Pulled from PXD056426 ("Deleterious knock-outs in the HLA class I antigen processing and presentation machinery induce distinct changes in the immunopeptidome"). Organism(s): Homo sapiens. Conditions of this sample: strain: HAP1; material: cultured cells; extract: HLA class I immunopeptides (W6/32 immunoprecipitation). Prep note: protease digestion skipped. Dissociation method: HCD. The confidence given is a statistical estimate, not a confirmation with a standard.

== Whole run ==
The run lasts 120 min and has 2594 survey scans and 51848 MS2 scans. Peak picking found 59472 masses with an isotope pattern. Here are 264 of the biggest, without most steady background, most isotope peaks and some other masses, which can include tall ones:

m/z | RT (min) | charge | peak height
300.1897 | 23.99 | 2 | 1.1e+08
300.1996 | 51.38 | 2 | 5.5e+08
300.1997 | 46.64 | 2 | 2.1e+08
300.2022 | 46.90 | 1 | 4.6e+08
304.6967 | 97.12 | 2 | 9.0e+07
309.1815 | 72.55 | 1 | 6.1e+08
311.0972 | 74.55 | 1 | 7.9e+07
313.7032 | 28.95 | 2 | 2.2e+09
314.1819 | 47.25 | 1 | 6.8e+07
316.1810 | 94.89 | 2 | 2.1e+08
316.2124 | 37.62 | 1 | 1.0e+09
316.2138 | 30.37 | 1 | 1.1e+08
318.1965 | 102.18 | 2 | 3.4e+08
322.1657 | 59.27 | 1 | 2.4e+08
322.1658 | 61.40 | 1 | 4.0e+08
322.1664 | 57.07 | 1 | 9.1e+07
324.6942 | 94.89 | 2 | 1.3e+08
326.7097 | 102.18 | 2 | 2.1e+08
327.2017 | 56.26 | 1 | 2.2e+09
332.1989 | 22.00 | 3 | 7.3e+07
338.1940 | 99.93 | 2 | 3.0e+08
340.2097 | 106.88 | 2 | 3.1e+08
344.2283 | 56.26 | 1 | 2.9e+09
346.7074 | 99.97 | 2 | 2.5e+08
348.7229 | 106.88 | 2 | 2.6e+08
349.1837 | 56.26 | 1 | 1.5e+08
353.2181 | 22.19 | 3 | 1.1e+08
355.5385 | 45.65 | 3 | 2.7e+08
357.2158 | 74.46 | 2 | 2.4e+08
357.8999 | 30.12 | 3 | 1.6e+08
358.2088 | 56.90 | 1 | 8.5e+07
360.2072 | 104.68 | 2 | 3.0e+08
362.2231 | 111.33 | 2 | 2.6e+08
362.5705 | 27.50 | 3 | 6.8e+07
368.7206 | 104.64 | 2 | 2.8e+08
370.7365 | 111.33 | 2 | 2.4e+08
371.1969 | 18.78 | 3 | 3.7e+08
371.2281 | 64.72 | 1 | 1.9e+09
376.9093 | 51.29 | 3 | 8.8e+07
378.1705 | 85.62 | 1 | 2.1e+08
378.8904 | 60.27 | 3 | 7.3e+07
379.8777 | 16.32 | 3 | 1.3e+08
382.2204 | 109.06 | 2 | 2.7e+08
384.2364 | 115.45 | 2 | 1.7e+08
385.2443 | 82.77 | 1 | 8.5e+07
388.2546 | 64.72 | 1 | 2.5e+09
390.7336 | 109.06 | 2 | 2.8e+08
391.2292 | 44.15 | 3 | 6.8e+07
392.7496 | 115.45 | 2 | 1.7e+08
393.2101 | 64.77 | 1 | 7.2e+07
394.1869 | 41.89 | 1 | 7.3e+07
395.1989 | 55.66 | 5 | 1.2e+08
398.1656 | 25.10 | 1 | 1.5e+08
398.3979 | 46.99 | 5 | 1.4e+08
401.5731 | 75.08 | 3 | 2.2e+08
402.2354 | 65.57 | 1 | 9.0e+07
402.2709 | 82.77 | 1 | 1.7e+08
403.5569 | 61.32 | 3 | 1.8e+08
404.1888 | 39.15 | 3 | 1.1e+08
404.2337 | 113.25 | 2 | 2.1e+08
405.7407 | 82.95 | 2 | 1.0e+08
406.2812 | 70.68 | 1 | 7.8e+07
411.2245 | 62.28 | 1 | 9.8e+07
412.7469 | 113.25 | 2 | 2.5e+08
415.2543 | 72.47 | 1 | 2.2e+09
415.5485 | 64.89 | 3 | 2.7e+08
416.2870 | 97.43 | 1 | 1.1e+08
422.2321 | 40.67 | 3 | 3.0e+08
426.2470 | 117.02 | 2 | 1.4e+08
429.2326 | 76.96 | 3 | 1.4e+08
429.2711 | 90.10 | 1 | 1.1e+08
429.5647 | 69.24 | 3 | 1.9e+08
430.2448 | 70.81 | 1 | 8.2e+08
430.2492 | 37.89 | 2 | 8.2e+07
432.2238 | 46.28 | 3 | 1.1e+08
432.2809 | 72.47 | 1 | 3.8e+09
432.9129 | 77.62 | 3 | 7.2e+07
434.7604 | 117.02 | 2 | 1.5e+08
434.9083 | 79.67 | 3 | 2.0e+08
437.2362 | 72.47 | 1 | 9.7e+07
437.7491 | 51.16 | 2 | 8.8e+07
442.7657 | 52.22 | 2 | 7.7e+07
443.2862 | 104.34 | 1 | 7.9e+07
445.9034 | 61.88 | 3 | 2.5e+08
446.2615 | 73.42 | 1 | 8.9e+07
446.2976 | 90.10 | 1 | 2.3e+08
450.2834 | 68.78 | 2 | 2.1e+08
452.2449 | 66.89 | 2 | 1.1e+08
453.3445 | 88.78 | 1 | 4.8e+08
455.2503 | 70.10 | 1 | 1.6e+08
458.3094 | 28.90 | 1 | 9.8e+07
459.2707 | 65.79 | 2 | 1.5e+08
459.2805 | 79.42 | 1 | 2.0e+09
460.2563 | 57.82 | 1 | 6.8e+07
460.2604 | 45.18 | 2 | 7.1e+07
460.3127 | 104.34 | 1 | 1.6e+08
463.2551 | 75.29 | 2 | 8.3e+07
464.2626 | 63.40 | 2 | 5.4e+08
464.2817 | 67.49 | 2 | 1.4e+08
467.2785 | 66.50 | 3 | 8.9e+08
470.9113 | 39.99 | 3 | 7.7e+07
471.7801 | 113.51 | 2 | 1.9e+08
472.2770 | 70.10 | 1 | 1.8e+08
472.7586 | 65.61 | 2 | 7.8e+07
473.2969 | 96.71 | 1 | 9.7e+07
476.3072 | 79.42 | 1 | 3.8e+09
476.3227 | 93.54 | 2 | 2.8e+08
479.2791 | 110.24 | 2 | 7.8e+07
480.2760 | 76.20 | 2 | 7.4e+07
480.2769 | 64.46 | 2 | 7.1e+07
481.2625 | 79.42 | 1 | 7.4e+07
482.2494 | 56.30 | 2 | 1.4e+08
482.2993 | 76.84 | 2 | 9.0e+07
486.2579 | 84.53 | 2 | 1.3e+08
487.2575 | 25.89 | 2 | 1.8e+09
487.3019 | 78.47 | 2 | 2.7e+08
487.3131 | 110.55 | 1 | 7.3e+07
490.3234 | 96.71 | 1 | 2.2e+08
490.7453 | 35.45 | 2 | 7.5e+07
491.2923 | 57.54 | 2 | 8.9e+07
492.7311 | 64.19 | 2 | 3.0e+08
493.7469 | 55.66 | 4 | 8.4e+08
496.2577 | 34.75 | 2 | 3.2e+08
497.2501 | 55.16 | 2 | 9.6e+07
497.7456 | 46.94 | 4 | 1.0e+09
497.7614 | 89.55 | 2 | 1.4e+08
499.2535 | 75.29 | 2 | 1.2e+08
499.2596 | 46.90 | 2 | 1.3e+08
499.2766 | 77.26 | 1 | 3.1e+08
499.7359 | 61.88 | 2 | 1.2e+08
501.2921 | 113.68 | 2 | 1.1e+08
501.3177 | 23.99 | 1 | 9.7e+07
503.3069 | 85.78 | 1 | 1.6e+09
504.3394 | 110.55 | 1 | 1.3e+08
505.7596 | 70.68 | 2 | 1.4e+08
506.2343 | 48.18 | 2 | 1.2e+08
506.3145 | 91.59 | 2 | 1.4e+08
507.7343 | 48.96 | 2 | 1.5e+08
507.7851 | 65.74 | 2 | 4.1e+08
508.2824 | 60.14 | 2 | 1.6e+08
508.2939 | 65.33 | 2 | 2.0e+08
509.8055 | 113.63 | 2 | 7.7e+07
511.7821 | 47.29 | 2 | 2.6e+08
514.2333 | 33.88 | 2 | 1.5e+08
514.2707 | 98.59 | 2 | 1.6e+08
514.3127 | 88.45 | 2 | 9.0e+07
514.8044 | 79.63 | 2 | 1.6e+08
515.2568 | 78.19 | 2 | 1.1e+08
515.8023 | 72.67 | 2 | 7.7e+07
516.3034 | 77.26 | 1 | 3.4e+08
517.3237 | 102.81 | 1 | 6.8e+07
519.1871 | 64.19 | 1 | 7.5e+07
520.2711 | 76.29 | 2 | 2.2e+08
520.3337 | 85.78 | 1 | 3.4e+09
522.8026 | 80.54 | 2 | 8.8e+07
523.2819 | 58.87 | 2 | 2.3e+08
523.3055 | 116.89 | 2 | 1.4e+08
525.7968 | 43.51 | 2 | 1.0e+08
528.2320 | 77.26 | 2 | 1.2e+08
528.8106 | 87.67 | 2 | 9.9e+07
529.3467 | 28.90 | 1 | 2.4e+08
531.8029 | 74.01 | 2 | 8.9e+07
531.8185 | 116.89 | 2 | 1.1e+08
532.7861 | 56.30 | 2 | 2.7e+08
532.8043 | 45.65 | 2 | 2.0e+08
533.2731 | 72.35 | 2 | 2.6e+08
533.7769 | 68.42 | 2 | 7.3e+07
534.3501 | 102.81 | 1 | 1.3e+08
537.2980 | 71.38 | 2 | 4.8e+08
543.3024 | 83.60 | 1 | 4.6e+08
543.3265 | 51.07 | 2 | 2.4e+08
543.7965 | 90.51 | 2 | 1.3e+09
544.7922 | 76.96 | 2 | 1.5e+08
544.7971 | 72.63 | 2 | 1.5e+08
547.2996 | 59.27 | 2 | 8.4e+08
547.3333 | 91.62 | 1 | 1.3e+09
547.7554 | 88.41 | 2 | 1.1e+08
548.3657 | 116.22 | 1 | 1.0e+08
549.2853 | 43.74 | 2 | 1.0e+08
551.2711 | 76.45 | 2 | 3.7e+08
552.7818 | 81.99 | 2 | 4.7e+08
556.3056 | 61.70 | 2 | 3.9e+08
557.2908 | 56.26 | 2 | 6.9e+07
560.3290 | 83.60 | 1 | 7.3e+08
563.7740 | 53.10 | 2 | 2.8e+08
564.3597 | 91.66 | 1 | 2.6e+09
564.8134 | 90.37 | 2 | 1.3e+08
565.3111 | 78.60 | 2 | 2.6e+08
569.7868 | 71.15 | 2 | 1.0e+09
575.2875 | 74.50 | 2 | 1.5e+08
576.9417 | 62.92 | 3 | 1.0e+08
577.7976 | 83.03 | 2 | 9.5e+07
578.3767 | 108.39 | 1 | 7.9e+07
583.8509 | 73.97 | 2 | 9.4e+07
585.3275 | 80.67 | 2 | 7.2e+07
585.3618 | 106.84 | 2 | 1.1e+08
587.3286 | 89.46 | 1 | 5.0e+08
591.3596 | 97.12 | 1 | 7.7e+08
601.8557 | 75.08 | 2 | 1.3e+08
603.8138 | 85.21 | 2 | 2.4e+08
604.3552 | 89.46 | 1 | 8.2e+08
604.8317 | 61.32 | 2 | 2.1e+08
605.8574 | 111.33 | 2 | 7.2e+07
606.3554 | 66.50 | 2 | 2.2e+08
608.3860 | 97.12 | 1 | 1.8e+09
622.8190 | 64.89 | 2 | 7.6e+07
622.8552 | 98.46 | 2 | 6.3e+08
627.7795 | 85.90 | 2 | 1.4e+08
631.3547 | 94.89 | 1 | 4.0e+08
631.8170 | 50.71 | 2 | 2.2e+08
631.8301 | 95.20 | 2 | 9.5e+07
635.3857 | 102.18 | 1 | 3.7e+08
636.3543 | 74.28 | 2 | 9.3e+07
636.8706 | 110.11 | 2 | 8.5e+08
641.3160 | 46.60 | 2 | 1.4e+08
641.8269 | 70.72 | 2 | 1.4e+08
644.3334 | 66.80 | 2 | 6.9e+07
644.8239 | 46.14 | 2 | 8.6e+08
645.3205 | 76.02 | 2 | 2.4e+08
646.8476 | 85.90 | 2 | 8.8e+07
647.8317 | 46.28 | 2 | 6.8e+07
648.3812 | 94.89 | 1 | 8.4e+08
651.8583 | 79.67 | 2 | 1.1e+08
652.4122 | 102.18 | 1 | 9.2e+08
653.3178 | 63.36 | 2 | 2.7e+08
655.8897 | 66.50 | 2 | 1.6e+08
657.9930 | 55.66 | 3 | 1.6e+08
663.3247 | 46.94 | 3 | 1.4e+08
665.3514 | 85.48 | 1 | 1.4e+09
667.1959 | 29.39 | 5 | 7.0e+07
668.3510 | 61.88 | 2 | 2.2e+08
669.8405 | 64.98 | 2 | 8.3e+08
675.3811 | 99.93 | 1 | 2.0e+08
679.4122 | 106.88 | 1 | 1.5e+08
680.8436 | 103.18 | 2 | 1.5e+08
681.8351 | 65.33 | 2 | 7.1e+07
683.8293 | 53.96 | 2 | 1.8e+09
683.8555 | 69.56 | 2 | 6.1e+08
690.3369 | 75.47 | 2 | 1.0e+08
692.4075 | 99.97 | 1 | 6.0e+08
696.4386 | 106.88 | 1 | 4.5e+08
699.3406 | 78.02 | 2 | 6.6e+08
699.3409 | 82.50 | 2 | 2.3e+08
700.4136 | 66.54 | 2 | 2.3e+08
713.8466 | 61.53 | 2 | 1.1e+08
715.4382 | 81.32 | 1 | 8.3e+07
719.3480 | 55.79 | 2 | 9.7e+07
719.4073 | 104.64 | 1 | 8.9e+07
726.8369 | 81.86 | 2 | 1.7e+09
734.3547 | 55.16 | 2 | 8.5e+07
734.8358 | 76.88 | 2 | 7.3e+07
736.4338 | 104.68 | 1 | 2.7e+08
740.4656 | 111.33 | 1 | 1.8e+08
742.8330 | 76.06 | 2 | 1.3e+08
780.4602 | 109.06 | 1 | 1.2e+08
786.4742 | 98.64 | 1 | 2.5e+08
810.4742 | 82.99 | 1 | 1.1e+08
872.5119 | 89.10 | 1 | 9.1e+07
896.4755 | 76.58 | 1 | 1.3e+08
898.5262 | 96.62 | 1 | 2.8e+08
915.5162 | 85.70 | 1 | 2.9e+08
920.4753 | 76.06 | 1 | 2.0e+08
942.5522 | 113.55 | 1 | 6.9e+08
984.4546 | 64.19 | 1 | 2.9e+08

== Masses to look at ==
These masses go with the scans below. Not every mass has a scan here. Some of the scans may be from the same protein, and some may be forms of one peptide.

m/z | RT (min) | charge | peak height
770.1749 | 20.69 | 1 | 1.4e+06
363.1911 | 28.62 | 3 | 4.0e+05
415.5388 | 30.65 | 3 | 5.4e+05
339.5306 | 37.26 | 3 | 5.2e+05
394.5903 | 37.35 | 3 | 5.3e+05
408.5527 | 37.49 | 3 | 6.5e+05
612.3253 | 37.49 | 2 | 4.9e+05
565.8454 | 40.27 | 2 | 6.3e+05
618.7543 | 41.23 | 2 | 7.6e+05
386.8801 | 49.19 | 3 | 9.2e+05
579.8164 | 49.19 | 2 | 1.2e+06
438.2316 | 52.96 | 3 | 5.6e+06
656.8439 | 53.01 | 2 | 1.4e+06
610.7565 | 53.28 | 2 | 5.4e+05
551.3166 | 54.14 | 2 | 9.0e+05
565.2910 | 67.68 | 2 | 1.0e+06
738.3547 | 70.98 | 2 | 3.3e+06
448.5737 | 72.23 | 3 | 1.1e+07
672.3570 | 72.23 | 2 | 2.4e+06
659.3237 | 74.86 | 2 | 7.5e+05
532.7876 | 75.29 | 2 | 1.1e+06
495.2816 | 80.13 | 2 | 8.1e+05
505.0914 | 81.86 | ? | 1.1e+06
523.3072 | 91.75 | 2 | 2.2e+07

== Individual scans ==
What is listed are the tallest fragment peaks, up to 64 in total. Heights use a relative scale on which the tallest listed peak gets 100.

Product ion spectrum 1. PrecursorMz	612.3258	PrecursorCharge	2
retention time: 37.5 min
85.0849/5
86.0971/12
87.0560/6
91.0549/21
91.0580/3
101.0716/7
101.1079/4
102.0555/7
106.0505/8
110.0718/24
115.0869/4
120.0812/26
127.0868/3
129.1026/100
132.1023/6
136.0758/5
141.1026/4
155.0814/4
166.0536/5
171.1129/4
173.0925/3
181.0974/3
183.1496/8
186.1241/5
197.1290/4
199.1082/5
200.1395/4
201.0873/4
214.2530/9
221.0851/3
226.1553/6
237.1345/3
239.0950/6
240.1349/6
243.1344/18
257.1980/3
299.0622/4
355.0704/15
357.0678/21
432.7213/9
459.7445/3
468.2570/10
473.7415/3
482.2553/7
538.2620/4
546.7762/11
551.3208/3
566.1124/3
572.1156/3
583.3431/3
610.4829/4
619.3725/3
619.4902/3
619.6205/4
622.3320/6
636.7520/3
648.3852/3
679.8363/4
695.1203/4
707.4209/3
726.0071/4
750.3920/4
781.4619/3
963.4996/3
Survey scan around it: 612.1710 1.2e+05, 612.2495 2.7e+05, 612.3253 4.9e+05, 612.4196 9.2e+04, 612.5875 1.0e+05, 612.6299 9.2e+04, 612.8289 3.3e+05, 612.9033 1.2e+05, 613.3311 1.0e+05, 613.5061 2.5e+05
Proposed peptides:
1. KEQVHQGGVEL - 0.98
From: Kinetochore protein Spc24 (SPC24, Q8NBT2)
Assignments:
86.0971 immonium L/I
101.0716 immonium Q
101.1079 a1
102.0555 immonium E
110.0718 immonium H
132.1023 y1
240.1349 b2-H2O
243.1344 y2-H2O
432.7213 b8(2+)
473.7415 b9-NH3(2+)
482.2553 b9(2+)
538.2620 b10-NH3(2+)
546.7762 b10(2+)
622.3320 b5
750.3920 b6
963.4996 b9

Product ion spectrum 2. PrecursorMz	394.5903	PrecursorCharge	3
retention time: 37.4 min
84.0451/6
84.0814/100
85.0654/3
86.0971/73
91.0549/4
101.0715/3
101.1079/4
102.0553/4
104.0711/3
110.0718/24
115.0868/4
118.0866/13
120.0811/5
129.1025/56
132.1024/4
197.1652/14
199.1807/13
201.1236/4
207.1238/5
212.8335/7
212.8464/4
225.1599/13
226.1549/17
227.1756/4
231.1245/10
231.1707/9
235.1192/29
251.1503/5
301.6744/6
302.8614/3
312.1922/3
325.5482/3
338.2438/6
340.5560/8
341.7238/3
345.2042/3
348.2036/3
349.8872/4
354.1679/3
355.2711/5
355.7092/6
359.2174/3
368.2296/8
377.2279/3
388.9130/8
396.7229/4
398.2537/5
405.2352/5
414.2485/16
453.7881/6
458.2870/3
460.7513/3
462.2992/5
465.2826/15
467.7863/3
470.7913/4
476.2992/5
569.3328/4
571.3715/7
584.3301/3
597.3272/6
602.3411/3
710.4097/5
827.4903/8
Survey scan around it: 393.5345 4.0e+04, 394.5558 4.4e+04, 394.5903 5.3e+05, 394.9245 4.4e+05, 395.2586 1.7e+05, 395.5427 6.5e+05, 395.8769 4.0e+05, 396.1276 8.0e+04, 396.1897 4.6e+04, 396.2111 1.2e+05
Proposed peptides:
1. KLLPKHPHLV - 0.99
From: Desmoglein-2 (DSG2, Q14126)
Assignments:
84.0814 immonium K-NH3
86.0971 immonium L/I
101.1079 a1
110.0718 immonium H
118.0866 y1
225.1599 b2-NH3
231.1707 y2
301.6744 y5(2+)
338.2438 b3-NH3
348.2036 internal PHL
355.2711 b3
368.2296 y3
388.9130 p-NH3(3+)
414.2485 y7(2+)
465.2826 y4
467.7863 b8-NH3(2+)
470.7913 y8(2+)
476.2992 b8(2+)
597.3272 internal PKHPH
602.3411 y5
710.4097 internal PKHPHL
827.4903 y7

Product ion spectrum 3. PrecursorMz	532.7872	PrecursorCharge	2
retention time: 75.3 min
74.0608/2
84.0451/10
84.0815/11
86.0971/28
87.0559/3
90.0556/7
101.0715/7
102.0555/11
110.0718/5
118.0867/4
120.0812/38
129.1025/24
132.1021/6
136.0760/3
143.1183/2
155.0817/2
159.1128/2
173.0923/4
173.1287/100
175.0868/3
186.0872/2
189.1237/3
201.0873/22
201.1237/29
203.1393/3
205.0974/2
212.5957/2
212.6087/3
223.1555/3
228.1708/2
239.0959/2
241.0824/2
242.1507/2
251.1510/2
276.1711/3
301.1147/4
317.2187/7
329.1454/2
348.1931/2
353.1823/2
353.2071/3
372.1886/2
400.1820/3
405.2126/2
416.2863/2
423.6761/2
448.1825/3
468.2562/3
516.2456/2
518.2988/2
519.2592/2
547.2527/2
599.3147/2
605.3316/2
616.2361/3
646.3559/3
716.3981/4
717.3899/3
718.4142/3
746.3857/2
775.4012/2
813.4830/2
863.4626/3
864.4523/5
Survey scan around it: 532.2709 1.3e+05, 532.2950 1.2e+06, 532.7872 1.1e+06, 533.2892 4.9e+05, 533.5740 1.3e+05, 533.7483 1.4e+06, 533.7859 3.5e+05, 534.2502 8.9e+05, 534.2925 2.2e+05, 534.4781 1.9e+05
Proposed peptides:
1. SLFKELQEA - 0.98
From: Optineurin (OPTN, Q96CV9)
Assignments:
84.0451 immonium E-H2O
84.0815 immonium K-NH3
86.0971 immonium L/I
90.0556 y1
101.0715 immonium Q
102.0555 immonium E
120.0812 immonium F
173.1287 a2
201.0873 y2-H2O
201.1237 b2
242.1507 internal LQ
276.1711 internal FK
329.1454 y3-H2O
348.1931 b3
405.2126 internal FKE
518.2988 internal LFKE
605.3316 b5
717.3899 y6
718.4142 b6
864.4523 y7

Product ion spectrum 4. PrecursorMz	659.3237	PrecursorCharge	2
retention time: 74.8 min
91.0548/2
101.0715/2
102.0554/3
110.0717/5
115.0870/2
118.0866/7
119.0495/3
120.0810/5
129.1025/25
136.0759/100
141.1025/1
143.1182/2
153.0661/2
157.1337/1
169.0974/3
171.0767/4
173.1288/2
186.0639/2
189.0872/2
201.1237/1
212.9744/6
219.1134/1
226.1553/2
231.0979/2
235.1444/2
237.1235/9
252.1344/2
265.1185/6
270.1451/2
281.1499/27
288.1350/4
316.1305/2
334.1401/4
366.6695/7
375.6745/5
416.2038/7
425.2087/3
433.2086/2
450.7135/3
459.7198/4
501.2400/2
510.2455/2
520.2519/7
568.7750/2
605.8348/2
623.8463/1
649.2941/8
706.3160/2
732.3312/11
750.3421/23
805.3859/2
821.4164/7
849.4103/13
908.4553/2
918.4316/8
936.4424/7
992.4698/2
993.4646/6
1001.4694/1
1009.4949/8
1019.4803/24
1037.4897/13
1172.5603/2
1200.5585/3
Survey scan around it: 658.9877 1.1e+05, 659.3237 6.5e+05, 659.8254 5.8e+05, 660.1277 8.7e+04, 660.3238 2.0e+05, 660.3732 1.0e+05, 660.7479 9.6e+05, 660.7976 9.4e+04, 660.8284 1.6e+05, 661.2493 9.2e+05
Proposed peptides:
1. RTFDETVSTYV - 0.98
From: Targeting protein for Xklp2 (TPX2, Q9ULW0)
Assignments:
102.0554 immonium E
118.0866 y1
120.0810 immonium F
136.0759 immonium Y
171.0767 internal ST-H2O
173.1288 internal TV-CO
189.0872 internal ST
201.1237 internal TV
231.0979 internal ET
237.1235 internal TY-CO
265.1185 internal TY
281.1499 y2
366.6695 b6-H2O(2+)
375.6745 b6(2+)
416.2038 b7-H2O(2+)
425.2087 b7(2+)
459.7198 b8-H2O(2+)
510.2455 b9-H2O(2+)
520.2519 b4
649.2941 b5
732.3312 b6-H2O
750.3421 b6
821.4164 a7
849.4103 b7
918.4316 b8-H2O
936.4424 b8
1009.4949 a9
1019.4803 b9-H2O
1037.4897 b9
1172.5603 a10
1200.5585 b10

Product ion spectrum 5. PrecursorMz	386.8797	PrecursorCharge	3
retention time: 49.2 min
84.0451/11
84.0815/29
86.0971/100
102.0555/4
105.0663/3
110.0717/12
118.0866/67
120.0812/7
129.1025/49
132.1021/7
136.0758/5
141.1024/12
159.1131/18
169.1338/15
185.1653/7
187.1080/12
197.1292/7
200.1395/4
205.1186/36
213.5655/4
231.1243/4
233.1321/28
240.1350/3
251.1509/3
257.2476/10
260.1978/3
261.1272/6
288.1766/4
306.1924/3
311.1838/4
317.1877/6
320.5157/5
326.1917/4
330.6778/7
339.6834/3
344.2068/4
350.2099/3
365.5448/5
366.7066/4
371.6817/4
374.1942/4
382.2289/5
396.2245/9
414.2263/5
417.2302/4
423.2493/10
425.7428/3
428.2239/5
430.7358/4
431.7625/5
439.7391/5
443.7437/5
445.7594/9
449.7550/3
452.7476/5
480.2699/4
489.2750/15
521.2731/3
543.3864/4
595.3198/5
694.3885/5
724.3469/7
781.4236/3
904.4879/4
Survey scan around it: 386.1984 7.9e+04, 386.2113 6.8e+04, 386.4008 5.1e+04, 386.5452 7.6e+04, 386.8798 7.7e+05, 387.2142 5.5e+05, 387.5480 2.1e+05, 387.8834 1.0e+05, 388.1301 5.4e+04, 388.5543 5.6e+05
Proposed peptides:
1. M(+15.99)LSEKHLVSV - 0.99
From: BTB/POZ domain-containing protein KCTD3 (KCTD3, Q9Y597)
Assignments:
84.0451 immonium E-H2O
84.0815 immonium K-NH3
86.0971 immonium L/I
102.0555 immonium E
110.0717 immonium H
118.0866 y1
187.1080 y2-H2O
197.1292 b2-CH4SO
205.1186 y2
233.1321 a2
251.1509 internal HL
261.1272 b2
365.5448 p-CH4SO(3+)
371.6817 b6(2+)
428.2239 b7(2+)
449.7550 y8(2+)
521.2731 b9(2+)
724.3469 b6-H2O

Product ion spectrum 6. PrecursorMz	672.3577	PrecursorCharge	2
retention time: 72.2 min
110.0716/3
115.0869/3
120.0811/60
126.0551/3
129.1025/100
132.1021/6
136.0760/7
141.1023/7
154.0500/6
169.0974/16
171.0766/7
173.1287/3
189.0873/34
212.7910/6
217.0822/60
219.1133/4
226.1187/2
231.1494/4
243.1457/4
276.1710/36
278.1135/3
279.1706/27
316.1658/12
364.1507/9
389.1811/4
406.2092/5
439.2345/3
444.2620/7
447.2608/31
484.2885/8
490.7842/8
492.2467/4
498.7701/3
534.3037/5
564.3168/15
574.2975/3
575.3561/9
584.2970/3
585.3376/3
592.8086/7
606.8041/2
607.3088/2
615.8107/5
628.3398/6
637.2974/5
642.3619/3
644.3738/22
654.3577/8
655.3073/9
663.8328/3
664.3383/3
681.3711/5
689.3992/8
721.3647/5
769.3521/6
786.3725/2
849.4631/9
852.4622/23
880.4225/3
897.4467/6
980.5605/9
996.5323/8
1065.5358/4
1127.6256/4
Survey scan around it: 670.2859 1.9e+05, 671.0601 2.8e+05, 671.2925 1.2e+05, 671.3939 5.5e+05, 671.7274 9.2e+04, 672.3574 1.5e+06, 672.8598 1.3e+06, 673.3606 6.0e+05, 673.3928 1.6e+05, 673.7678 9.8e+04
Proposed peptides:
1. SEFKYNKPAFL - 0.99
From: Ubiquitin-conjugating enzyme E2 T (UBE2T, Q9NPD8)
Assignments:
120.0811 immonium F
132.1021 y1
136.0760 immonium Y
141.1023 internal PA-CO
169.0974 internal PA
189.0873 a2
217.0822 b2
219.1133 internal AF
243.1457 internal NK
276.1710 internal FK
278.1135 internal YN
279.1706 y2
316.1658 internal PAF
364.1507 b3
406.2092 internal KYN
439.2345 internal FKY
444.2620 internal KPAF
447.2608 y4
490.7842 y8(2+)
492.2467 b4
534.3037 internal KYNK
564.3168 y9(2+)
575.3561 y5
606.8041 b10(2+)
607.3088 b10(2+)+i
637.2974 b5-H2O
655.3073 b5
689.3992 y6
769.3521 b6
852.4622 y7
880.4225 b7-NH3
897.4467 b7
980.5605 y8
1065.5358 b9
1127.6256 y9

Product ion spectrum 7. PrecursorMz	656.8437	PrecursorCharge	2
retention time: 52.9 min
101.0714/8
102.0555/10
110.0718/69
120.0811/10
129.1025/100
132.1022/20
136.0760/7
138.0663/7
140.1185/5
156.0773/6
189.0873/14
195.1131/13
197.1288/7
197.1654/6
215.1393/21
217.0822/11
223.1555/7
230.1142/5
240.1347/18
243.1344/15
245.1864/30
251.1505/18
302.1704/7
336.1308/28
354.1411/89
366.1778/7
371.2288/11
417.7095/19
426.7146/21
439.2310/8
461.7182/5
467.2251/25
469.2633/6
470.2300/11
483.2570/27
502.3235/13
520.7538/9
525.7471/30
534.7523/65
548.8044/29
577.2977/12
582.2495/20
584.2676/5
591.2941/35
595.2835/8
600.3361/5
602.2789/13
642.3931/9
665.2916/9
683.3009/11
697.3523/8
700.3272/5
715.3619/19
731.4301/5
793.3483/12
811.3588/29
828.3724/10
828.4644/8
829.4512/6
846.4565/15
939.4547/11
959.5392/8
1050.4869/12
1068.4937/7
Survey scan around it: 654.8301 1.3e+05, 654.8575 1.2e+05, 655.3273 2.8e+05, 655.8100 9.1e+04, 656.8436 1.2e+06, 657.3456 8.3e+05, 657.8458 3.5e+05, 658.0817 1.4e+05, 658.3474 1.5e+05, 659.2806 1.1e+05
Proposed peptides:
1. SEHLDTQKELL - 0.99
From: Kinesin-like protein KIF20A (KIF20A, O95235)
Assignments:
101.0714 immonium Q
102.0555 immonium E
110.0718 immonium H
132.1022 y1
189.0873 a2
215.1393 internal EL-CO
217.0822 b2
223.1555 internal HL-CO
230.1142 internal TQ
243.1344 internal EL
245.1864 y2
251.1505 internal HL
336.1308 b3-H2O
354.1411 b3
366.1778 internal HLD
371.2288 internal KEL
439.2310 a4
461.7182 b8-NH3(2+)
467.2251 b4
470.2300 b8(2+)
502.3235 y4
525.7471 b9-H2O(2+)
534.7523 b9(2+)
548.8044 y9(2+)
582.2495 b5
591.2941 b10(2+)
665.2916 b6-H2O
683.3009 b6
731.4301 y6
793.3483 b7-H2O
811.3588 b7
846.4565 y7
939.4547 b8
959.5392 y8
1050.4869 b9-H2O
1068.4937 b9

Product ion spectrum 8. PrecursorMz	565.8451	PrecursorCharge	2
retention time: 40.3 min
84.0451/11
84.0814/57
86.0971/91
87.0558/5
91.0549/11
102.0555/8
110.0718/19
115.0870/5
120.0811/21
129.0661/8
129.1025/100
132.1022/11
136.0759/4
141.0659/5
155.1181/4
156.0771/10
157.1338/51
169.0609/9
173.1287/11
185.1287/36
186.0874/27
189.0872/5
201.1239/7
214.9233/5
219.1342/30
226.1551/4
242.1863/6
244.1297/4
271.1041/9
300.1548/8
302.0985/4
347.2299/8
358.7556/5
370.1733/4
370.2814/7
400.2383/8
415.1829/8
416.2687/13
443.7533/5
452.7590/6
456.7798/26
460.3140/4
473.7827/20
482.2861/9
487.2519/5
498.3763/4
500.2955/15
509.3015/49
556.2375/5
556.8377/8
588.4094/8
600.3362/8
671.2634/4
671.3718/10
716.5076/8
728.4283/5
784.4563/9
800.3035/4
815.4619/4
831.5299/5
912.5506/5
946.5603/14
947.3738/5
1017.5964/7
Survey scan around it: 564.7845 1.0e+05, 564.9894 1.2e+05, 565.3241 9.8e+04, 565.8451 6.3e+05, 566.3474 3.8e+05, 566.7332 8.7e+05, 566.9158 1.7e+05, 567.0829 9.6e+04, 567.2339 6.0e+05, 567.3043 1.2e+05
Proposed peptides:
1. LADDKKLKSI - 0.99
From: Core histone macro-H2A.1 (MACROH2A1, O75367)
Assignments:
84.0814 immonium K-NH3
86.0971 immonium L/I
132.1022 y1
157.1338 a2
185.1287 b2
201.1239 y2-H2O
219.1342 y2
242.1863 internal KL
244.1297 internal DK
300.1548 b3
302.0985 internal ADD
347.2299 y3
358.7556 y6(2+)
370.2814 internal KKL
415.1829 b4
416.2687 y7(2+)
456.7798 b8(2+)
460.3140 y4
473.7827 y8(2+)
487.2519 internal DDKK
498.3763 internal KKLK
500.2955 b9(2+)
509.3015 y9(2+)
556.8377 p-H2O(2+)
588.4094 y5
671.3718 b6
716.5076 y6
784.4563 b7
831.5299 y7
912.5506 b8
946.5603 y8
1017.5964 y9
Likely interfering peptide: GQFEDADVDH/2 at m/z 566.73, with y1 156.0771, b2 186.0874, y2 271.1041, y3 370.1733, y5 556.2375, y6 671.2634, y7 800.3035, y8 947.3738

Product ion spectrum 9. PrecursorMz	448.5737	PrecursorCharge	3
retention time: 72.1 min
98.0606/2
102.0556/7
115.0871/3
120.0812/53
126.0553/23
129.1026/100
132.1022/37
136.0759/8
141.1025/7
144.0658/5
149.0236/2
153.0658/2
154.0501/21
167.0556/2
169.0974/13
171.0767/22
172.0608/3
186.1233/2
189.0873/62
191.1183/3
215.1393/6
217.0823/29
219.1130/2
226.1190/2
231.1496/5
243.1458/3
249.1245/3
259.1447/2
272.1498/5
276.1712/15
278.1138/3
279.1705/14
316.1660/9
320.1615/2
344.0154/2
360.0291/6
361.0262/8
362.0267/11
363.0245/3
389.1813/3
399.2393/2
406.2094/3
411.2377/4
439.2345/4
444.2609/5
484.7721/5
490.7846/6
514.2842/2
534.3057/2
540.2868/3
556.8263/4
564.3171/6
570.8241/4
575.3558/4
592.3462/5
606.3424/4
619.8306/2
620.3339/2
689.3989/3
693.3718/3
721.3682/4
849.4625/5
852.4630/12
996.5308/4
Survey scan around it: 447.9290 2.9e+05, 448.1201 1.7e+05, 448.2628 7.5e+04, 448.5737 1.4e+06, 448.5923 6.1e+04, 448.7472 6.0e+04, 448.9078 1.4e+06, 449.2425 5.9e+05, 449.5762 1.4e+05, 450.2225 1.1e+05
Same neutral mass as scan 6, at another charge and at about the same time. Recurring here: that scan's b2, y1, y2, y5, y6, y7, y8(2+) and y9(2+).
Proposed peptides:
1. SEFKYNKPAFL - 0.99
From: Ubiquitin-conjugating enzyme E2 T (UBE2T, Q9NPD8)
Assignments:
102.0556 immonium E
120.0812 immonium F
132.1022 y1
136.0759 immonium Y
189.0873 a2
217.0823 b2
279.1705 y2
316.1660 internal PAF
406.2094 internal KYN
411.2377 internal NKPA
439.2345 internal FKY
444.2609 internal KPAF
490.7846 y8(2+)
534.3057 internal KYNK
564.3171 y9(2+)
575.3558 y5
619.8306 y10-H2O(2+)
620.3339 y10-H2O(2+)+i
689.3989 y6
852.4630 y7

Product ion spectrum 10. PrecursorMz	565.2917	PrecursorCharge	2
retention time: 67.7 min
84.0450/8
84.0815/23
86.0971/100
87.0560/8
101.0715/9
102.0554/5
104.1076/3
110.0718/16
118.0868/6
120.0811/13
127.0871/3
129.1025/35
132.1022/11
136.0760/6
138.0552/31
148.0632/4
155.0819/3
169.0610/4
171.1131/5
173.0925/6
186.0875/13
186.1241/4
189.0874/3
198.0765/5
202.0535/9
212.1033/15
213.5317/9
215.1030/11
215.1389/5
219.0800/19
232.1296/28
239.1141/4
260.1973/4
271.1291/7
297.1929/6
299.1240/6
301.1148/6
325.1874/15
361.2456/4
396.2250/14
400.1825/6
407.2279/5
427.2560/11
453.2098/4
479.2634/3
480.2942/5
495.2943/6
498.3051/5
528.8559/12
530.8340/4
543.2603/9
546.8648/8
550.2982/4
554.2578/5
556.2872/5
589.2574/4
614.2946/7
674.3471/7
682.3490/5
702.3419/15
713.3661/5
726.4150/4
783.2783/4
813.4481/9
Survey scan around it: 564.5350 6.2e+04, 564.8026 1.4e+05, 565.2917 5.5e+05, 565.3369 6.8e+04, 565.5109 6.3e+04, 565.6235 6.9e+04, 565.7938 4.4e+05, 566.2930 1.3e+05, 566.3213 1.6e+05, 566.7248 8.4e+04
Proposed peptides:
1. AM(+15.99)PNIAVGQNV - 0.95
From: Desmoglein-2 (DSG2, Q14126)
Assignments:
84.0450 immonium Q-NH3
86.0971 immonium L/I
87.0560 immonium N
101.0715 immonium Q
118.0868 y1
155.0819 b2-CH4SO
215.1030 y2-NH3
219.0800 b2
232.1296 y2
325.1874 internal PNI
396.2250 internal PNIA
400.1825 y4-NH3
479.2634 b5-CH4SO
495.2943 internal PNIAV
543.2603 b5
550.2982 b6-CH4SO
556.2872 p-H2O(2+)
614.2946 b6
713.3661 b7

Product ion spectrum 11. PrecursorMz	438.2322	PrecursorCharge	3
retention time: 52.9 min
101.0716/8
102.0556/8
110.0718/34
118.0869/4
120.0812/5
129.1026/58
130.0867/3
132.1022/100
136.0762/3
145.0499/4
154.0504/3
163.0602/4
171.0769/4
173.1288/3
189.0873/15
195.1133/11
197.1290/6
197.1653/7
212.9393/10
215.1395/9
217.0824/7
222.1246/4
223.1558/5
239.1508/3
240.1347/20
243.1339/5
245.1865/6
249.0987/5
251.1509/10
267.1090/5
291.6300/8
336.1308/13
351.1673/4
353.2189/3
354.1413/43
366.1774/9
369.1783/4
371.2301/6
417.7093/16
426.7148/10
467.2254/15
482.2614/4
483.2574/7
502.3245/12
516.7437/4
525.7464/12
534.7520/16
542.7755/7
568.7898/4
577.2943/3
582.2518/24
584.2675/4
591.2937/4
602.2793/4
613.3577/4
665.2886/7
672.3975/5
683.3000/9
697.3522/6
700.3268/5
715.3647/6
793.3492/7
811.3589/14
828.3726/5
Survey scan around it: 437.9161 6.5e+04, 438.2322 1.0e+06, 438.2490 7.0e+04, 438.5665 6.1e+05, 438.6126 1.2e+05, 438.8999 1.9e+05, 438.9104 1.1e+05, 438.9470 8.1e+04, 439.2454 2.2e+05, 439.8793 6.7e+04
The same neutral mass as scan 7, at another charge and at about the same time. Recurring here: scan 7's b5, b6, b7, b9(2+), b10(2+), y1, y2 and y4.
Proposed peptides:
1. SEHLDTQKELL - 0.99
From: Kinesin-like protein KIF20A (KIF20A, O95235)
Assignments:
101.0716 immonium Q
102.0556 immonium E
110.0718 immonium H
132.1022 y1
189.0873 a2
215.1395 internal EL-CO
217.0824 b2
223.1558 internal HL-CO
243.1339 internal EL
245.1865 y2
249.0987 internal EH-H2O
251.1509 internal HL
267.1090 internal EH
291.6300 b5(2+)
336.1308 b3-H2O
353.2189 internal KEL-H2O
354.1413 b3
366.1774 internal HLD
371.2301 internal KEL
467.2254 b4
502.3245 y4
525.7464 b9-H2O(2+)
534.7520 b9(2+)
582.2518 b5
591.2937 b10(2+)
613.3577 y5-NH3
665.2886 b6-H2O
683.3000 b6
793.3492 b7-H2O
811.3589 b7

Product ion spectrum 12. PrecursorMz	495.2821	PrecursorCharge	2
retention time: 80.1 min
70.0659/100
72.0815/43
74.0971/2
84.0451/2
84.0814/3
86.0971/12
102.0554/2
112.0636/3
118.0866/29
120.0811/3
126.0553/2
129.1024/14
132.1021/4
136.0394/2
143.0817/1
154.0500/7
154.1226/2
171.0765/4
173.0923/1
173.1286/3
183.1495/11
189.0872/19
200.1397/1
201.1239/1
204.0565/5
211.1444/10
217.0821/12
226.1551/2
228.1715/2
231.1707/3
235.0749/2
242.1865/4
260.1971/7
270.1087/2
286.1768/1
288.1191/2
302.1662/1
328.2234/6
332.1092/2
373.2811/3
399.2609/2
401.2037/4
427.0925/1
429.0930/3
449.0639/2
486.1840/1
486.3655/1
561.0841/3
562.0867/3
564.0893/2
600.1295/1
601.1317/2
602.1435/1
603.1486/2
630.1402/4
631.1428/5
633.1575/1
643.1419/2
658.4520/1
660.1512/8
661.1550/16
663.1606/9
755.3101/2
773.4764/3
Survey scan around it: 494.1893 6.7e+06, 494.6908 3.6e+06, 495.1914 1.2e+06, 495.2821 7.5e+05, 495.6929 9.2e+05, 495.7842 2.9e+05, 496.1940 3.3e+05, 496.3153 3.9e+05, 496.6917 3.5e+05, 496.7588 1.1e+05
Proposed peptides:
1. SEDTAILKL - 0.99
From: Dyslexia-associated protein KIAA0319-like protein (KIAA0319L, Q8IZA0)
Assignments:
84.0451 immonium E-H2O
84.0814 immonium K-NH3
86.0971 immonium L/I
102.0554 immonium E
132.1021 y1
189.0872 a2
217.0821 b2
242.1865 y2-H2O
260.1971 y2
332.1092 b3
373.2811 y3
486.1840 b5-H2O
486.3655 y4
658.4520 y6
773.4764 y7

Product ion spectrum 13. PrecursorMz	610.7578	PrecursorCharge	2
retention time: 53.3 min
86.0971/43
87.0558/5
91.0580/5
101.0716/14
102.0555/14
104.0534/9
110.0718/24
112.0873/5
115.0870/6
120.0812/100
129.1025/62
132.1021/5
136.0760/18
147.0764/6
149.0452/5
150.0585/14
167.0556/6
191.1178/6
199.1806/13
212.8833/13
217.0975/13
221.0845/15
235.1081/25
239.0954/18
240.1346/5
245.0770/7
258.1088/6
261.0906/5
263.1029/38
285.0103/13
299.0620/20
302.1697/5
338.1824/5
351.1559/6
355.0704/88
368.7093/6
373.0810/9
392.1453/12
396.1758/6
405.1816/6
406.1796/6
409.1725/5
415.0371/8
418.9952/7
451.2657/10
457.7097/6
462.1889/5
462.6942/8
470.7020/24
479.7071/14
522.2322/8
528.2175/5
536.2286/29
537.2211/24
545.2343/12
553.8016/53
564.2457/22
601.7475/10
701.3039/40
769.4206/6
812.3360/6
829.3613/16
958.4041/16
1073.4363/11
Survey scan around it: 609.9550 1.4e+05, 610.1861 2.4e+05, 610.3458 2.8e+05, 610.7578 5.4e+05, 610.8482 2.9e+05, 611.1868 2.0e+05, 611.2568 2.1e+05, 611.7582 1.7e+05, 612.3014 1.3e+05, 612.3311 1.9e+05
Proposed peptides:
1. FDEQHREEM - 0.99
From: Transcription initiation factor TFIID subunit 1 (TAF1, P21675)
Assignments:
101.0716 immonium Q
102.0555 immonium E
104.0534 immonium M
110.0718 immonium H
112.0873 immonium R-NH3
120.0812 immonium F
150.0585 y1
235.1081 a2
245.0770 internal DE
258.1088 internal EQ
261.0906 y2-H2O
263.1029 b2
351.1559 y5(2+)
392.1453 b3
406.1796 y6-H2O(2+)
470.7020 y7-H2O(2+)
479.7071 y7(2+)
528.2175 y8-H2O(2+)
536.2286 b8(2+)
537.2211 y8(2+)
564.2457 y4
601.7475 p-H2O(2+)
701.3039 y5
812.3360 y6-NH3
829.3613 y6
958.4041 y7
1073.4363 y8

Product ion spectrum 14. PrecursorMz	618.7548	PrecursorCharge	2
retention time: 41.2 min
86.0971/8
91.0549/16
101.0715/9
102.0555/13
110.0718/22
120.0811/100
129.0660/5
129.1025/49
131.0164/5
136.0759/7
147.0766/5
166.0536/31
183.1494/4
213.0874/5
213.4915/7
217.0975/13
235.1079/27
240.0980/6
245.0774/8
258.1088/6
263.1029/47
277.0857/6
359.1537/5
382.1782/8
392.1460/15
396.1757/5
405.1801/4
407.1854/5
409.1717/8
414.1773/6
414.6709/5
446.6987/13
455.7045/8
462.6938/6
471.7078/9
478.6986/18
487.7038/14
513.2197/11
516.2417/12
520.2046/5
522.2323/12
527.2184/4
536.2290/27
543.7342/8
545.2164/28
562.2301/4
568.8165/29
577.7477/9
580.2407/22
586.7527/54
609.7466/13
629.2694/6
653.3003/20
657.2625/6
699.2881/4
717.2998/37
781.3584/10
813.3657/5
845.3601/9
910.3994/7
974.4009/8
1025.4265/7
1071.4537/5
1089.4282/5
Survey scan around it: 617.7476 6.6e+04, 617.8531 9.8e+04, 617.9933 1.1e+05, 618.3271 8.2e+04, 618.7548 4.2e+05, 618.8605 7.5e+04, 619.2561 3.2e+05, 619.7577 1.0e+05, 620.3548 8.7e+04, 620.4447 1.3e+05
Against scan 13, this peptide measures about 15.99 Da heavier. Recurring here: scan 13's b2, b3 and b8(2+). Moved by the same mass, divided by the ion's charge: that scan's y1 to 166.0536, y4 to 580.2407, y5 to 717.2998, y5(2+) to 359.1537, y6 to 845.3601.
Proposed peptides:
1. FDEQHREEM(+15.99) - 0.99
From: Transcription initiation factor TFIID subunit 1 (TAF1, P21675)
Assignments:
101.0715 immonium Q
102.0555 immonium E
110.0718 immonium H
120.0811 immonium F
166.0536 y1
235.1079 a2
240.0980 internal EQ-H2O
245.0774 internal DE
258.1088 internal EQ
263.1029 b2
277.0857 y2-H2O
359.1537 y5(2+)
392.1460 b3
407.1854 b6(2+)
414.1773 y6-H2O(2+)
414.6709 y6-NH3(2+)
455.7045 y7-CH4SO(2+)
471.7078 b7(2+)
478.6986 y7-H2O(2+)
487.7038 y7(2+)
513.2197 y8-CH4SO(2+)
516.2417 y4-CH4SO
520.2046 b4
527.2184 b8-H2O(2+)
536.2290 b8(2+)
545.2164 y8(2+)
562.2301 y4-H2O
580.2407 y4
586.7527 p-CH4SO(2+)
609.7466 p-H2O(2+)
629.2694 a5
653.3003 y5-CH4SO
657.2625 b5
699.2881 y5-H2O
717.2998 y5
781.3584 y6-CH4SO
813.3657 b6
845.3601 y6
910.3994 y7-CH4SO
974.4009 y7
1025.4265 y8-CH4SO
1071.4537 b8
1089.4282 y8

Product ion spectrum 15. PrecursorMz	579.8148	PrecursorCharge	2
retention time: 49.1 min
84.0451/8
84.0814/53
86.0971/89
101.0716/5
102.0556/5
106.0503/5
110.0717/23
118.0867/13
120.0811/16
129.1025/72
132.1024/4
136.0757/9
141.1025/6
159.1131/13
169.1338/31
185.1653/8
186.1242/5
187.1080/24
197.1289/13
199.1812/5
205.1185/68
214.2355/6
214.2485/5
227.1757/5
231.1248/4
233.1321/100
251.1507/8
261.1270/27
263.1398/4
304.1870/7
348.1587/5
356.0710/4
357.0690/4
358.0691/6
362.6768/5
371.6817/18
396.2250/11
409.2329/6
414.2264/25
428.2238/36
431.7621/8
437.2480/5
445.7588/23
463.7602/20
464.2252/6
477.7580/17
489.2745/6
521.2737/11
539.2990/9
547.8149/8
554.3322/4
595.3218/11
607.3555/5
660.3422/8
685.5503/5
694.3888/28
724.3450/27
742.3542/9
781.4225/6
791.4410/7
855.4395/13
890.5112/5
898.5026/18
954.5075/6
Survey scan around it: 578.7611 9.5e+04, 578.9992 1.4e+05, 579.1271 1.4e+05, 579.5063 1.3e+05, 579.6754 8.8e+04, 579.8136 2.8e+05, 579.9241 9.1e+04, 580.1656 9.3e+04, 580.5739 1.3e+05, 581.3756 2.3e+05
Same neutral mass as scan 5, at another charge and at about the same time. Recurring here: scan 5's b2, b6(2+), b7(2+), b9(2+), y1 and y2.
Proposed peptides:
1. M(+15.99)LSEKHLVSV - 0.99
From: BTB/POZ domain-containing protein KCTD3 (KCTD3, Q9Y597)
Assignments:
84.0451 immonium E-H2O
84.0814 immonium K-NH3
86.0971 immonium L/I
102.0556 immonium E
110.0717 immonium H
118.0867 y1
187.1080 y2-H2O
197.1289 b2-CH4SO
205.1185 y2
233.1321 a2
251.1507 internal HL
261.1270 b2
304.1870 y3
348.1587 b3
362.6768 b6-H2O(2+)
371.6817 b6(2+)
428.2238 b7(2+)
437.2480 internal HLVS
477.7580 b8(2+)
521.2737 b9(2+)
547.8149 p-CH4SO(2+)
554.3322 y5
724.3450 b6-H2O
742.3542 b6
791.4410 b7-CH4SO
855.4395 b7
890.5112 b8-CH4SO
898.5026 y8
954.5075 b8

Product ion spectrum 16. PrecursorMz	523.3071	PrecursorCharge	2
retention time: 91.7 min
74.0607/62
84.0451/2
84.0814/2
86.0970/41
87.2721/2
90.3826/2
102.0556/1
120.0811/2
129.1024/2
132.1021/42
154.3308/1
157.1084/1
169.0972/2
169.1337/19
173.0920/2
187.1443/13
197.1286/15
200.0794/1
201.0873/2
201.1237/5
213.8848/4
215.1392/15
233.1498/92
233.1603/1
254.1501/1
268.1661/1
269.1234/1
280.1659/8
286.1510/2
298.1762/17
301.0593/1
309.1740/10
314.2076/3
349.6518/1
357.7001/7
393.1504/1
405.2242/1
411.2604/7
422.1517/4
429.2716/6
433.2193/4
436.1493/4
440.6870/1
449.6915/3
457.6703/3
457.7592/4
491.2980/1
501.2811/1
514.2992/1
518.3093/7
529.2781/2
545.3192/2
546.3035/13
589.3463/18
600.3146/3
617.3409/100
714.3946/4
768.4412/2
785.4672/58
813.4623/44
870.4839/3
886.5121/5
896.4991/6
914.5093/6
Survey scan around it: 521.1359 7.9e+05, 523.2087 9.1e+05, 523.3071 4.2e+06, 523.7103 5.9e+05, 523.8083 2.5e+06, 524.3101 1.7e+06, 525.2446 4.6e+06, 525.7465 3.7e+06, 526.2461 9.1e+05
Proposed peptides:
1. REFIAPVTL - 0.99
From: Procollagen-lysine,2-oxoglutarate 5-dioxygenase 2 (PLOD2, O00469)
Assignments:
74.0607 immonium T
84.0451 immonium E-H2O
86.0970 immonium L/I
102.0556 immonium E
120.0811 immonium F
132.1021 y1
169.0972 internal AP
169.1337 internal PV-CO
197.1286 internal PV
201.1237 internal VT
215.1392 y2-H2O
233.1498 y2
268.1661 internal APV
269.1234 b2-NH3
280.1659 internal PVT-H2O
286.1510 b2
298.1762 internal PVT
309.1740 b5(2+)
314.2076 y3-H2O
357.7001 b6(2+)
405.2242 a3
411.2604 y4-H2O
429.2716 y4
433.2193 b3
457.7592 b8(2+)
514.2992 p-H2O(2+)
518.3093 a4
529.2781 b4-NH3
546.3035 b4
589.3463 a5
600.3146 b5-NH3
617.3409 b5
714.3946 b6
785.4672 a7
813.4623 b7
886.5121 a8
896.4991 b8-H2O
914.5093 b8

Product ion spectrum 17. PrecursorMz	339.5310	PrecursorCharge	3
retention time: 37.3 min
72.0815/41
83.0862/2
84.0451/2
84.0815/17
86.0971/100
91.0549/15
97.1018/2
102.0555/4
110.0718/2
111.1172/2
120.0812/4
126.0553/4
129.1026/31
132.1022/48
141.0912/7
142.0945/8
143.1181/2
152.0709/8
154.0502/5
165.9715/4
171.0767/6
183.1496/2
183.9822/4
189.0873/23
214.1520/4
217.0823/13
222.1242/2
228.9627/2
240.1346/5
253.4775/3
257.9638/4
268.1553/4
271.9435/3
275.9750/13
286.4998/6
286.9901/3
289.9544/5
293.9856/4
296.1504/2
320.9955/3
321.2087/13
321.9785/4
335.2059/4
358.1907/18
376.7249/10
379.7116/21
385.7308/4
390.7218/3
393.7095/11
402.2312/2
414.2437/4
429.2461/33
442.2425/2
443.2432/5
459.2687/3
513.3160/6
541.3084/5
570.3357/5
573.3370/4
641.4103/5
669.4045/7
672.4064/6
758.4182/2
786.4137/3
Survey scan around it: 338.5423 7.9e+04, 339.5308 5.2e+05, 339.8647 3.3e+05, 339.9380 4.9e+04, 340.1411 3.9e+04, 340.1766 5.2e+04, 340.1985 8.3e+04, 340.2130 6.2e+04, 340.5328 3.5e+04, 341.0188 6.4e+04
Proposed peptides:
1. SEKVDRAVL - 0.99
From: Optineurin (OPTN, Q96CV9)
Assignments:
72.0815 immonium V
84.0451 immonium E-H2O
84.0815 immonium K-NH3
86.0971 immonium L/I
102.0555 immonium E
132.1022 y1
189.0873 a2
217.0823 b2
358.1907 b6(2+)
393.7095 b7(2+)
442.2425 internal VDRA
443.2432 b8(2+)
573.3370 y5
672.4064 y6
758.4182 a7
786.4137 b7

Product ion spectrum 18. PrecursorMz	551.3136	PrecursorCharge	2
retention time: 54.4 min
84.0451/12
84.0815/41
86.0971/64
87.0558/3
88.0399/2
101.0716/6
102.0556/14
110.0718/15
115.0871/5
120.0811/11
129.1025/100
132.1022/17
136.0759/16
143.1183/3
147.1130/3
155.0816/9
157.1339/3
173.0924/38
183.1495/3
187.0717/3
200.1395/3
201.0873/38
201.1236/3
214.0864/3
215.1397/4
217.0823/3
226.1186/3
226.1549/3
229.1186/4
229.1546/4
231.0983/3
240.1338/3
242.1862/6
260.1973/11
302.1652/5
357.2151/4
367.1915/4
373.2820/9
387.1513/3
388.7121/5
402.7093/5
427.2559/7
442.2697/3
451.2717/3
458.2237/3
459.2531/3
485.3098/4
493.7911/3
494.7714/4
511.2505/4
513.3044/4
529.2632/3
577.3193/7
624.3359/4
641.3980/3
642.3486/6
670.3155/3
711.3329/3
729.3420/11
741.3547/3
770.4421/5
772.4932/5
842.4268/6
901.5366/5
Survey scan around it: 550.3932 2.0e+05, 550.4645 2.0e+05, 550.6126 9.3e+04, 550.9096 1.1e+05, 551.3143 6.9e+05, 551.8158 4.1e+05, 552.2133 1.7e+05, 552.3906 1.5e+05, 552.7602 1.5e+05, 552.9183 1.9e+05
Proposed peptides:
1. AEEGVKDLKI - 0.99
From: Eukaryotic translation initiation factor 2 subunit 2 (EIF2S2, P20042)
Assignments:
84.0451 immonium E-H2O
84.0815 immonium K-NH3
86.0971 immonium L/I
88.0399 immonium D
102.0556 immonium E
132.1022 y1
173.0924 a2
201.0873 b2
242.1862 y2-H2O
260.1973 y2
357.2151 internal KDL
373.2820 y3
387.1513 b4
442.2697 y8-H2O(2+)
451.2717 y8(2+)
485.3098 internal KDLK
711.3329 b7-H2O
729.3420 b7
772.4932 y7
842.4268 b8
901.5366 y8

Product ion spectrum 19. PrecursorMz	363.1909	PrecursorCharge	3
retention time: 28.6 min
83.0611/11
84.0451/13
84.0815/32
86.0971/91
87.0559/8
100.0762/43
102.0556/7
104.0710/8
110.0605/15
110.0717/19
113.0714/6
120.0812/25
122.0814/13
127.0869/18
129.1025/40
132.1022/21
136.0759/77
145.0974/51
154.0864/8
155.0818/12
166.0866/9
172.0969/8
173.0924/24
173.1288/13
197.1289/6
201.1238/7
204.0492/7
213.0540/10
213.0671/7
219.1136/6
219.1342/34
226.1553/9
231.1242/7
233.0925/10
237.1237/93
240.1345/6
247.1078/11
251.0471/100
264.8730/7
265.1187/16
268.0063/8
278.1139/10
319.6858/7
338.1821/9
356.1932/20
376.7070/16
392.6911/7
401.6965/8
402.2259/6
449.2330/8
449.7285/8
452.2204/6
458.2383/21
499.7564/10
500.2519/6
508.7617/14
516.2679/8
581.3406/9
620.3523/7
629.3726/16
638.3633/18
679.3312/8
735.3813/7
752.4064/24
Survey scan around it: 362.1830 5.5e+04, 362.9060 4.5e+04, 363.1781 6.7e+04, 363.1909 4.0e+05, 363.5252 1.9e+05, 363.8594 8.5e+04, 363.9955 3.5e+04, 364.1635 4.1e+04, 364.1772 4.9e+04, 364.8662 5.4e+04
Proposed peptides:
1. ATYNGPKHSL - 0.99
From: Transcription initiation factor TFIID subunit 1 (TAF1, P21675) (or a close relative)
Assignments:
84.0815 immonium K-NH3
86.0971 immonium L/I
87.0559 immonium N
110.0717 immonium H
132.1022 y1
136.0759 immonium Y
145.0974 a2
155.0818 b2-H2O
173.0924 b2
201.1238 y2-H2O
219.1342 y2
226.1553 internal PK
237.1237 internal TY-CO
247.1078 internal TY-H2O
265.1187 internal TY
278.1139 internal YN
319.6858 y6(2+)
338.1821 y3-H2O
356.1932 y3
376.7070 y7(2+)
449.2330 y8-H2O(2+)
449.7285 y8-NH3(2+)
458.2383 y8(2+)
499.7564 y9-H2O(2+)
500.2519 y9-NH3(2+)
508.7617 y9(2+)
581.3406 y5
620.3523 y6-H2O
638.3633 y6
735.3813 y7-NH3
752.4064 y7

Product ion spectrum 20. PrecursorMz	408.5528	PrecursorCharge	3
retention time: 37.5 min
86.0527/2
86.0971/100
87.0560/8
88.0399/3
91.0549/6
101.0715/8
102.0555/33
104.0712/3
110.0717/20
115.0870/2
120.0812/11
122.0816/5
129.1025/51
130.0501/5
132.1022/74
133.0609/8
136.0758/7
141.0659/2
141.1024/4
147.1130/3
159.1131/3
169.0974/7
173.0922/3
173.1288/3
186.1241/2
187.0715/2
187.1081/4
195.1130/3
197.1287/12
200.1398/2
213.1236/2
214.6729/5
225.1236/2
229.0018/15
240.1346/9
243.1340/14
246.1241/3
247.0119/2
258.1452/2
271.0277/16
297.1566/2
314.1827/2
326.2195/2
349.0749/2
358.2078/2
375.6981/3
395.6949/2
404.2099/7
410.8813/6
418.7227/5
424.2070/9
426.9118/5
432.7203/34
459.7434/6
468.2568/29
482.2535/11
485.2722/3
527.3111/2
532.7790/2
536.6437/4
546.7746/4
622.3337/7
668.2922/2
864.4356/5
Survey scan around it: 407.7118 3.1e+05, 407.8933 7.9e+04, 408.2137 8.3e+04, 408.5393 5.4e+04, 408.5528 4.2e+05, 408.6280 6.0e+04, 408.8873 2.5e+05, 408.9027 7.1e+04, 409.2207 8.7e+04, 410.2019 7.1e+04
The same neutral mass as scan 1, in a different charge state and at about the same time. Shared peaks include scan 1's b5, b8(2+), b9(2+), b10(2+) and y1.
Proposed peptides:
1. KEQVHQGGVEL - 0.99
From: Kinetochore protein Spc24 (SPC24, Q8NBT2)
Assignments:
86.0971 immonium L/I
101.0715 immonium Q
102.0555 immonium E
110.0717 immonium H
132.1022 y1
240.1346 b2-H2O
243.1340 y2-H2O
258.1452 b2
358.2078 a3
375.6981 b6(2+)
395.6949 b7-NH3(2+)
404.2099 b7(2+)
424.2070 b8-NH3(2+)
432.7203 b8(2+)
482.2535 b9(2+)
485.2722 b4
546.7746 b10(2+)
622.3337 b5
864.4356 b8

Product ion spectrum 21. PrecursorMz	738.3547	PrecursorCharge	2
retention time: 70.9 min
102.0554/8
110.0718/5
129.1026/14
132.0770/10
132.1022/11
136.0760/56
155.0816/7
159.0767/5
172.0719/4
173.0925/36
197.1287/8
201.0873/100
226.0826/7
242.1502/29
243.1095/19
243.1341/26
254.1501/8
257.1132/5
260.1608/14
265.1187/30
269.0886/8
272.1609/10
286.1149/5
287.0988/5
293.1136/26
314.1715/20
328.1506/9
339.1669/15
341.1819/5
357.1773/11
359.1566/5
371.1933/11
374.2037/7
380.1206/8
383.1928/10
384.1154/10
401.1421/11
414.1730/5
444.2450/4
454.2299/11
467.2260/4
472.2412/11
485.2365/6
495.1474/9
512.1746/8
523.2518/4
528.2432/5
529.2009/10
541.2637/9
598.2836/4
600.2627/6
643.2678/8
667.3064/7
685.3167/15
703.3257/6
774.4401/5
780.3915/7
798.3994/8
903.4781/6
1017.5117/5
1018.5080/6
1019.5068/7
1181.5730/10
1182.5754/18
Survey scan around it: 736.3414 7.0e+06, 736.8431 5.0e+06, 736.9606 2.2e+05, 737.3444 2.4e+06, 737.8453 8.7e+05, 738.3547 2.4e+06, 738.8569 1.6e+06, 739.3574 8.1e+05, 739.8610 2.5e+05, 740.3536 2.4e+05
Proposed peptides:
1. AELGTSGSIDGNNQL - 0.99
From: Eukaryotic translation initiation factor 2 subunit 2 (EIF2S2, P20042)
Assignments:
102.0554 immonium E
132.1022 y1
173.0925 a2
201.0873 b2
242.1502 y2-H2O
243.1341 y2-NH3
254.1501 internal LGT-H2O
260.1608 y2
272.1609 internal LGT
286.1149 internal GNN
287.0988 internal DGN
314.1715 b3
357.1773 y3-NH3
371.1933 b4
374.2037 y3
401.1421 internal DGNN
414.1730 internal GNNQ
444.2450 a5
454.2299 b5-H2O
472.2412 b5
528.2432 y5-NH3
541.2637 b6-H2O
598.2836 b7-H2O
643.2678 y6-NH3
685.3167 b8-H2O
703.3257 b8
798.3994 b9-H2O

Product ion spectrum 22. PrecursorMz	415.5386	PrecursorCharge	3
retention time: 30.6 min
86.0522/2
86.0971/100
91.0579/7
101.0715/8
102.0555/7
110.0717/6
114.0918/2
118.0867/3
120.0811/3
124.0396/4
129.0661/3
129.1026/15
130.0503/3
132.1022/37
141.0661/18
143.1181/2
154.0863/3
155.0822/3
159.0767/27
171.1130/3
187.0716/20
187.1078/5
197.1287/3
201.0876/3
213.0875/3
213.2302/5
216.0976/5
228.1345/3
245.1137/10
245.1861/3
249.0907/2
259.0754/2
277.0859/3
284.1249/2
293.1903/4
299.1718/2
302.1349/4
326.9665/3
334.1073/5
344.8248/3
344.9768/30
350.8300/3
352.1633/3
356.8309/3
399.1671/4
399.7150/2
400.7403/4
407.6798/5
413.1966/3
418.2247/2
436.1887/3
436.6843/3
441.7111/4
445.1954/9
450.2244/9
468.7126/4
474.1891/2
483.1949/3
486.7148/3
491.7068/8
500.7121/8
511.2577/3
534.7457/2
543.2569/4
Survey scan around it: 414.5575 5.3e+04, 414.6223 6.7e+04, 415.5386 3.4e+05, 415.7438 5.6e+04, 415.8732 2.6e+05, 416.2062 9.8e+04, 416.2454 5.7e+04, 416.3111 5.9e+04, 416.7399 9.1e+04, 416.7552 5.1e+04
Proposed peptides:
1. GEM(+15.99)EGKHSQIL - 0.99
From: Dyslexia-associated protein KIAA0319-like protein (KIAA0319L, Q8IZA0)
Assignments:
86.0971 immonium L/I
101.0715 immonium Q
102.0555 immonium E
110.0717 immonium H
114.0918 y1-H2O
132.1022 y1
159.0767 a2
187.0716 b2
216.0976 internal SQ
245.1861 y2
249.0907 internal EM(+15.99)-CO
259.0754 internal EM(+15.99)-H2O
277.0859 internal EM(+15.99)
299.1718 y5(2+)
334.1073 b3
436.6843 b8(2+)
491.7068 b9-H2O(2+)
500.7121 b9(2+)

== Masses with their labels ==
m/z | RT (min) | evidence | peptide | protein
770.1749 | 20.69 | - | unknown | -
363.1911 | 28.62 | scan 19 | ATYNGPKHSL | TAF1 (or a close relative)
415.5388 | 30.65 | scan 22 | GEM(+15.99)EGKHSQIL | KIAA0319L
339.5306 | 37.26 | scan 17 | SEKVDRAVL | OPTN
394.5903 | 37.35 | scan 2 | KLLPKHPHLV | DSG2
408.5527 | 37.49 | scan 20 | KEQVHQGGVEL | SPC24
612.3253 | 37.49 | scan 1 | KEQVHQGGVEL | SPC24
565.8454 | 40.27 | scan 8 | LADDKKLKSI | MACROH2A1
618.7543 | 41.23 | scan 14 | FDEQHREEM(+15.99) | TAF1
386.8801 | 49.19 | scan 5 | M(+15.99)LSEKHLVSV | KCTD3
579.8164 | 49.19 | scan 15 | M(+15.99)LSEKHLVSV | KCTD3
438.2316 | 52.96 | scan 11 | SEHLDTQKELL | KIF20A
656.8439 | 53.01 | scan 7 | SEHLDTQKELL | KIF20A
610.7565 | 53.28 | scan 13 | FDEQHREEM | TAF1
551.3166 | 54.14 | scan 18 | AEEGVKDLKI | EIF2S2
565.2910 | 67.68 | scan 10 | AM(+15.99)PNIAVGQNV | DSG2
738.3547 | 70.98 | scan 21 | AELGTSGSIDGNNQL | EIF2S2
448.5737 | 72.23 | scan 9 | SEFKYNKPAFL | UBE2T
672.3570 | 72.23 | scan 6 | SEFKYNKPAFL | UBE2T
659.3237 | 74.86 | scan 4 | RTFDETVSTYV | TPX2
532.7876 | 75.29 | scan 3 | SLFKELQEA | OPTN
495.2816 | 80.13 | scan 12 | SEDTAILKL | KIAA0319L
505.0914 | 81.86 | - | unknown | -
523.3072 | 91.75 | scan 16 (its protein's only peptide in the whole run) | REFIAPVTL | PLOD2 (rests on one peptide)

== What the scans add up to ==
- Scans 2 and 10: 2 peptides of Desmoglein-2 (DSG2, Q14126). These scans cover residues 36-45 and 1034-1044 of its 1118 residues.
- Scans 3 and 17: 2 peptides of Optineurin (OPTN, Q96CV9). These scans cover residues 308-316 and 415-423 of its 577 residues.
- Scans 12 and 22: 2 peptides of Dyslexia-associated protein KIAA0319-like protein (KIAA0319L, Q8IZA0). These scans cover residues 357-367 and 457-465 of its 1049 residues.
- Scans 13, 14 and 19: 2 peptides of Transcription initiation factor TFIID subunit 1 (TAF1, P21675). These scans cover residues 1233-1241 and 1478-1487 of its 1893 residues. 1 of the peptides could also come from a close relative.
- Scans 18 and 21: 2 peptides of Eukaryotic translation initiation factor 2 subunit 2 (EIF2S2, P20042). These scans cover residues 94-103 and 242-256 of its 333 residues.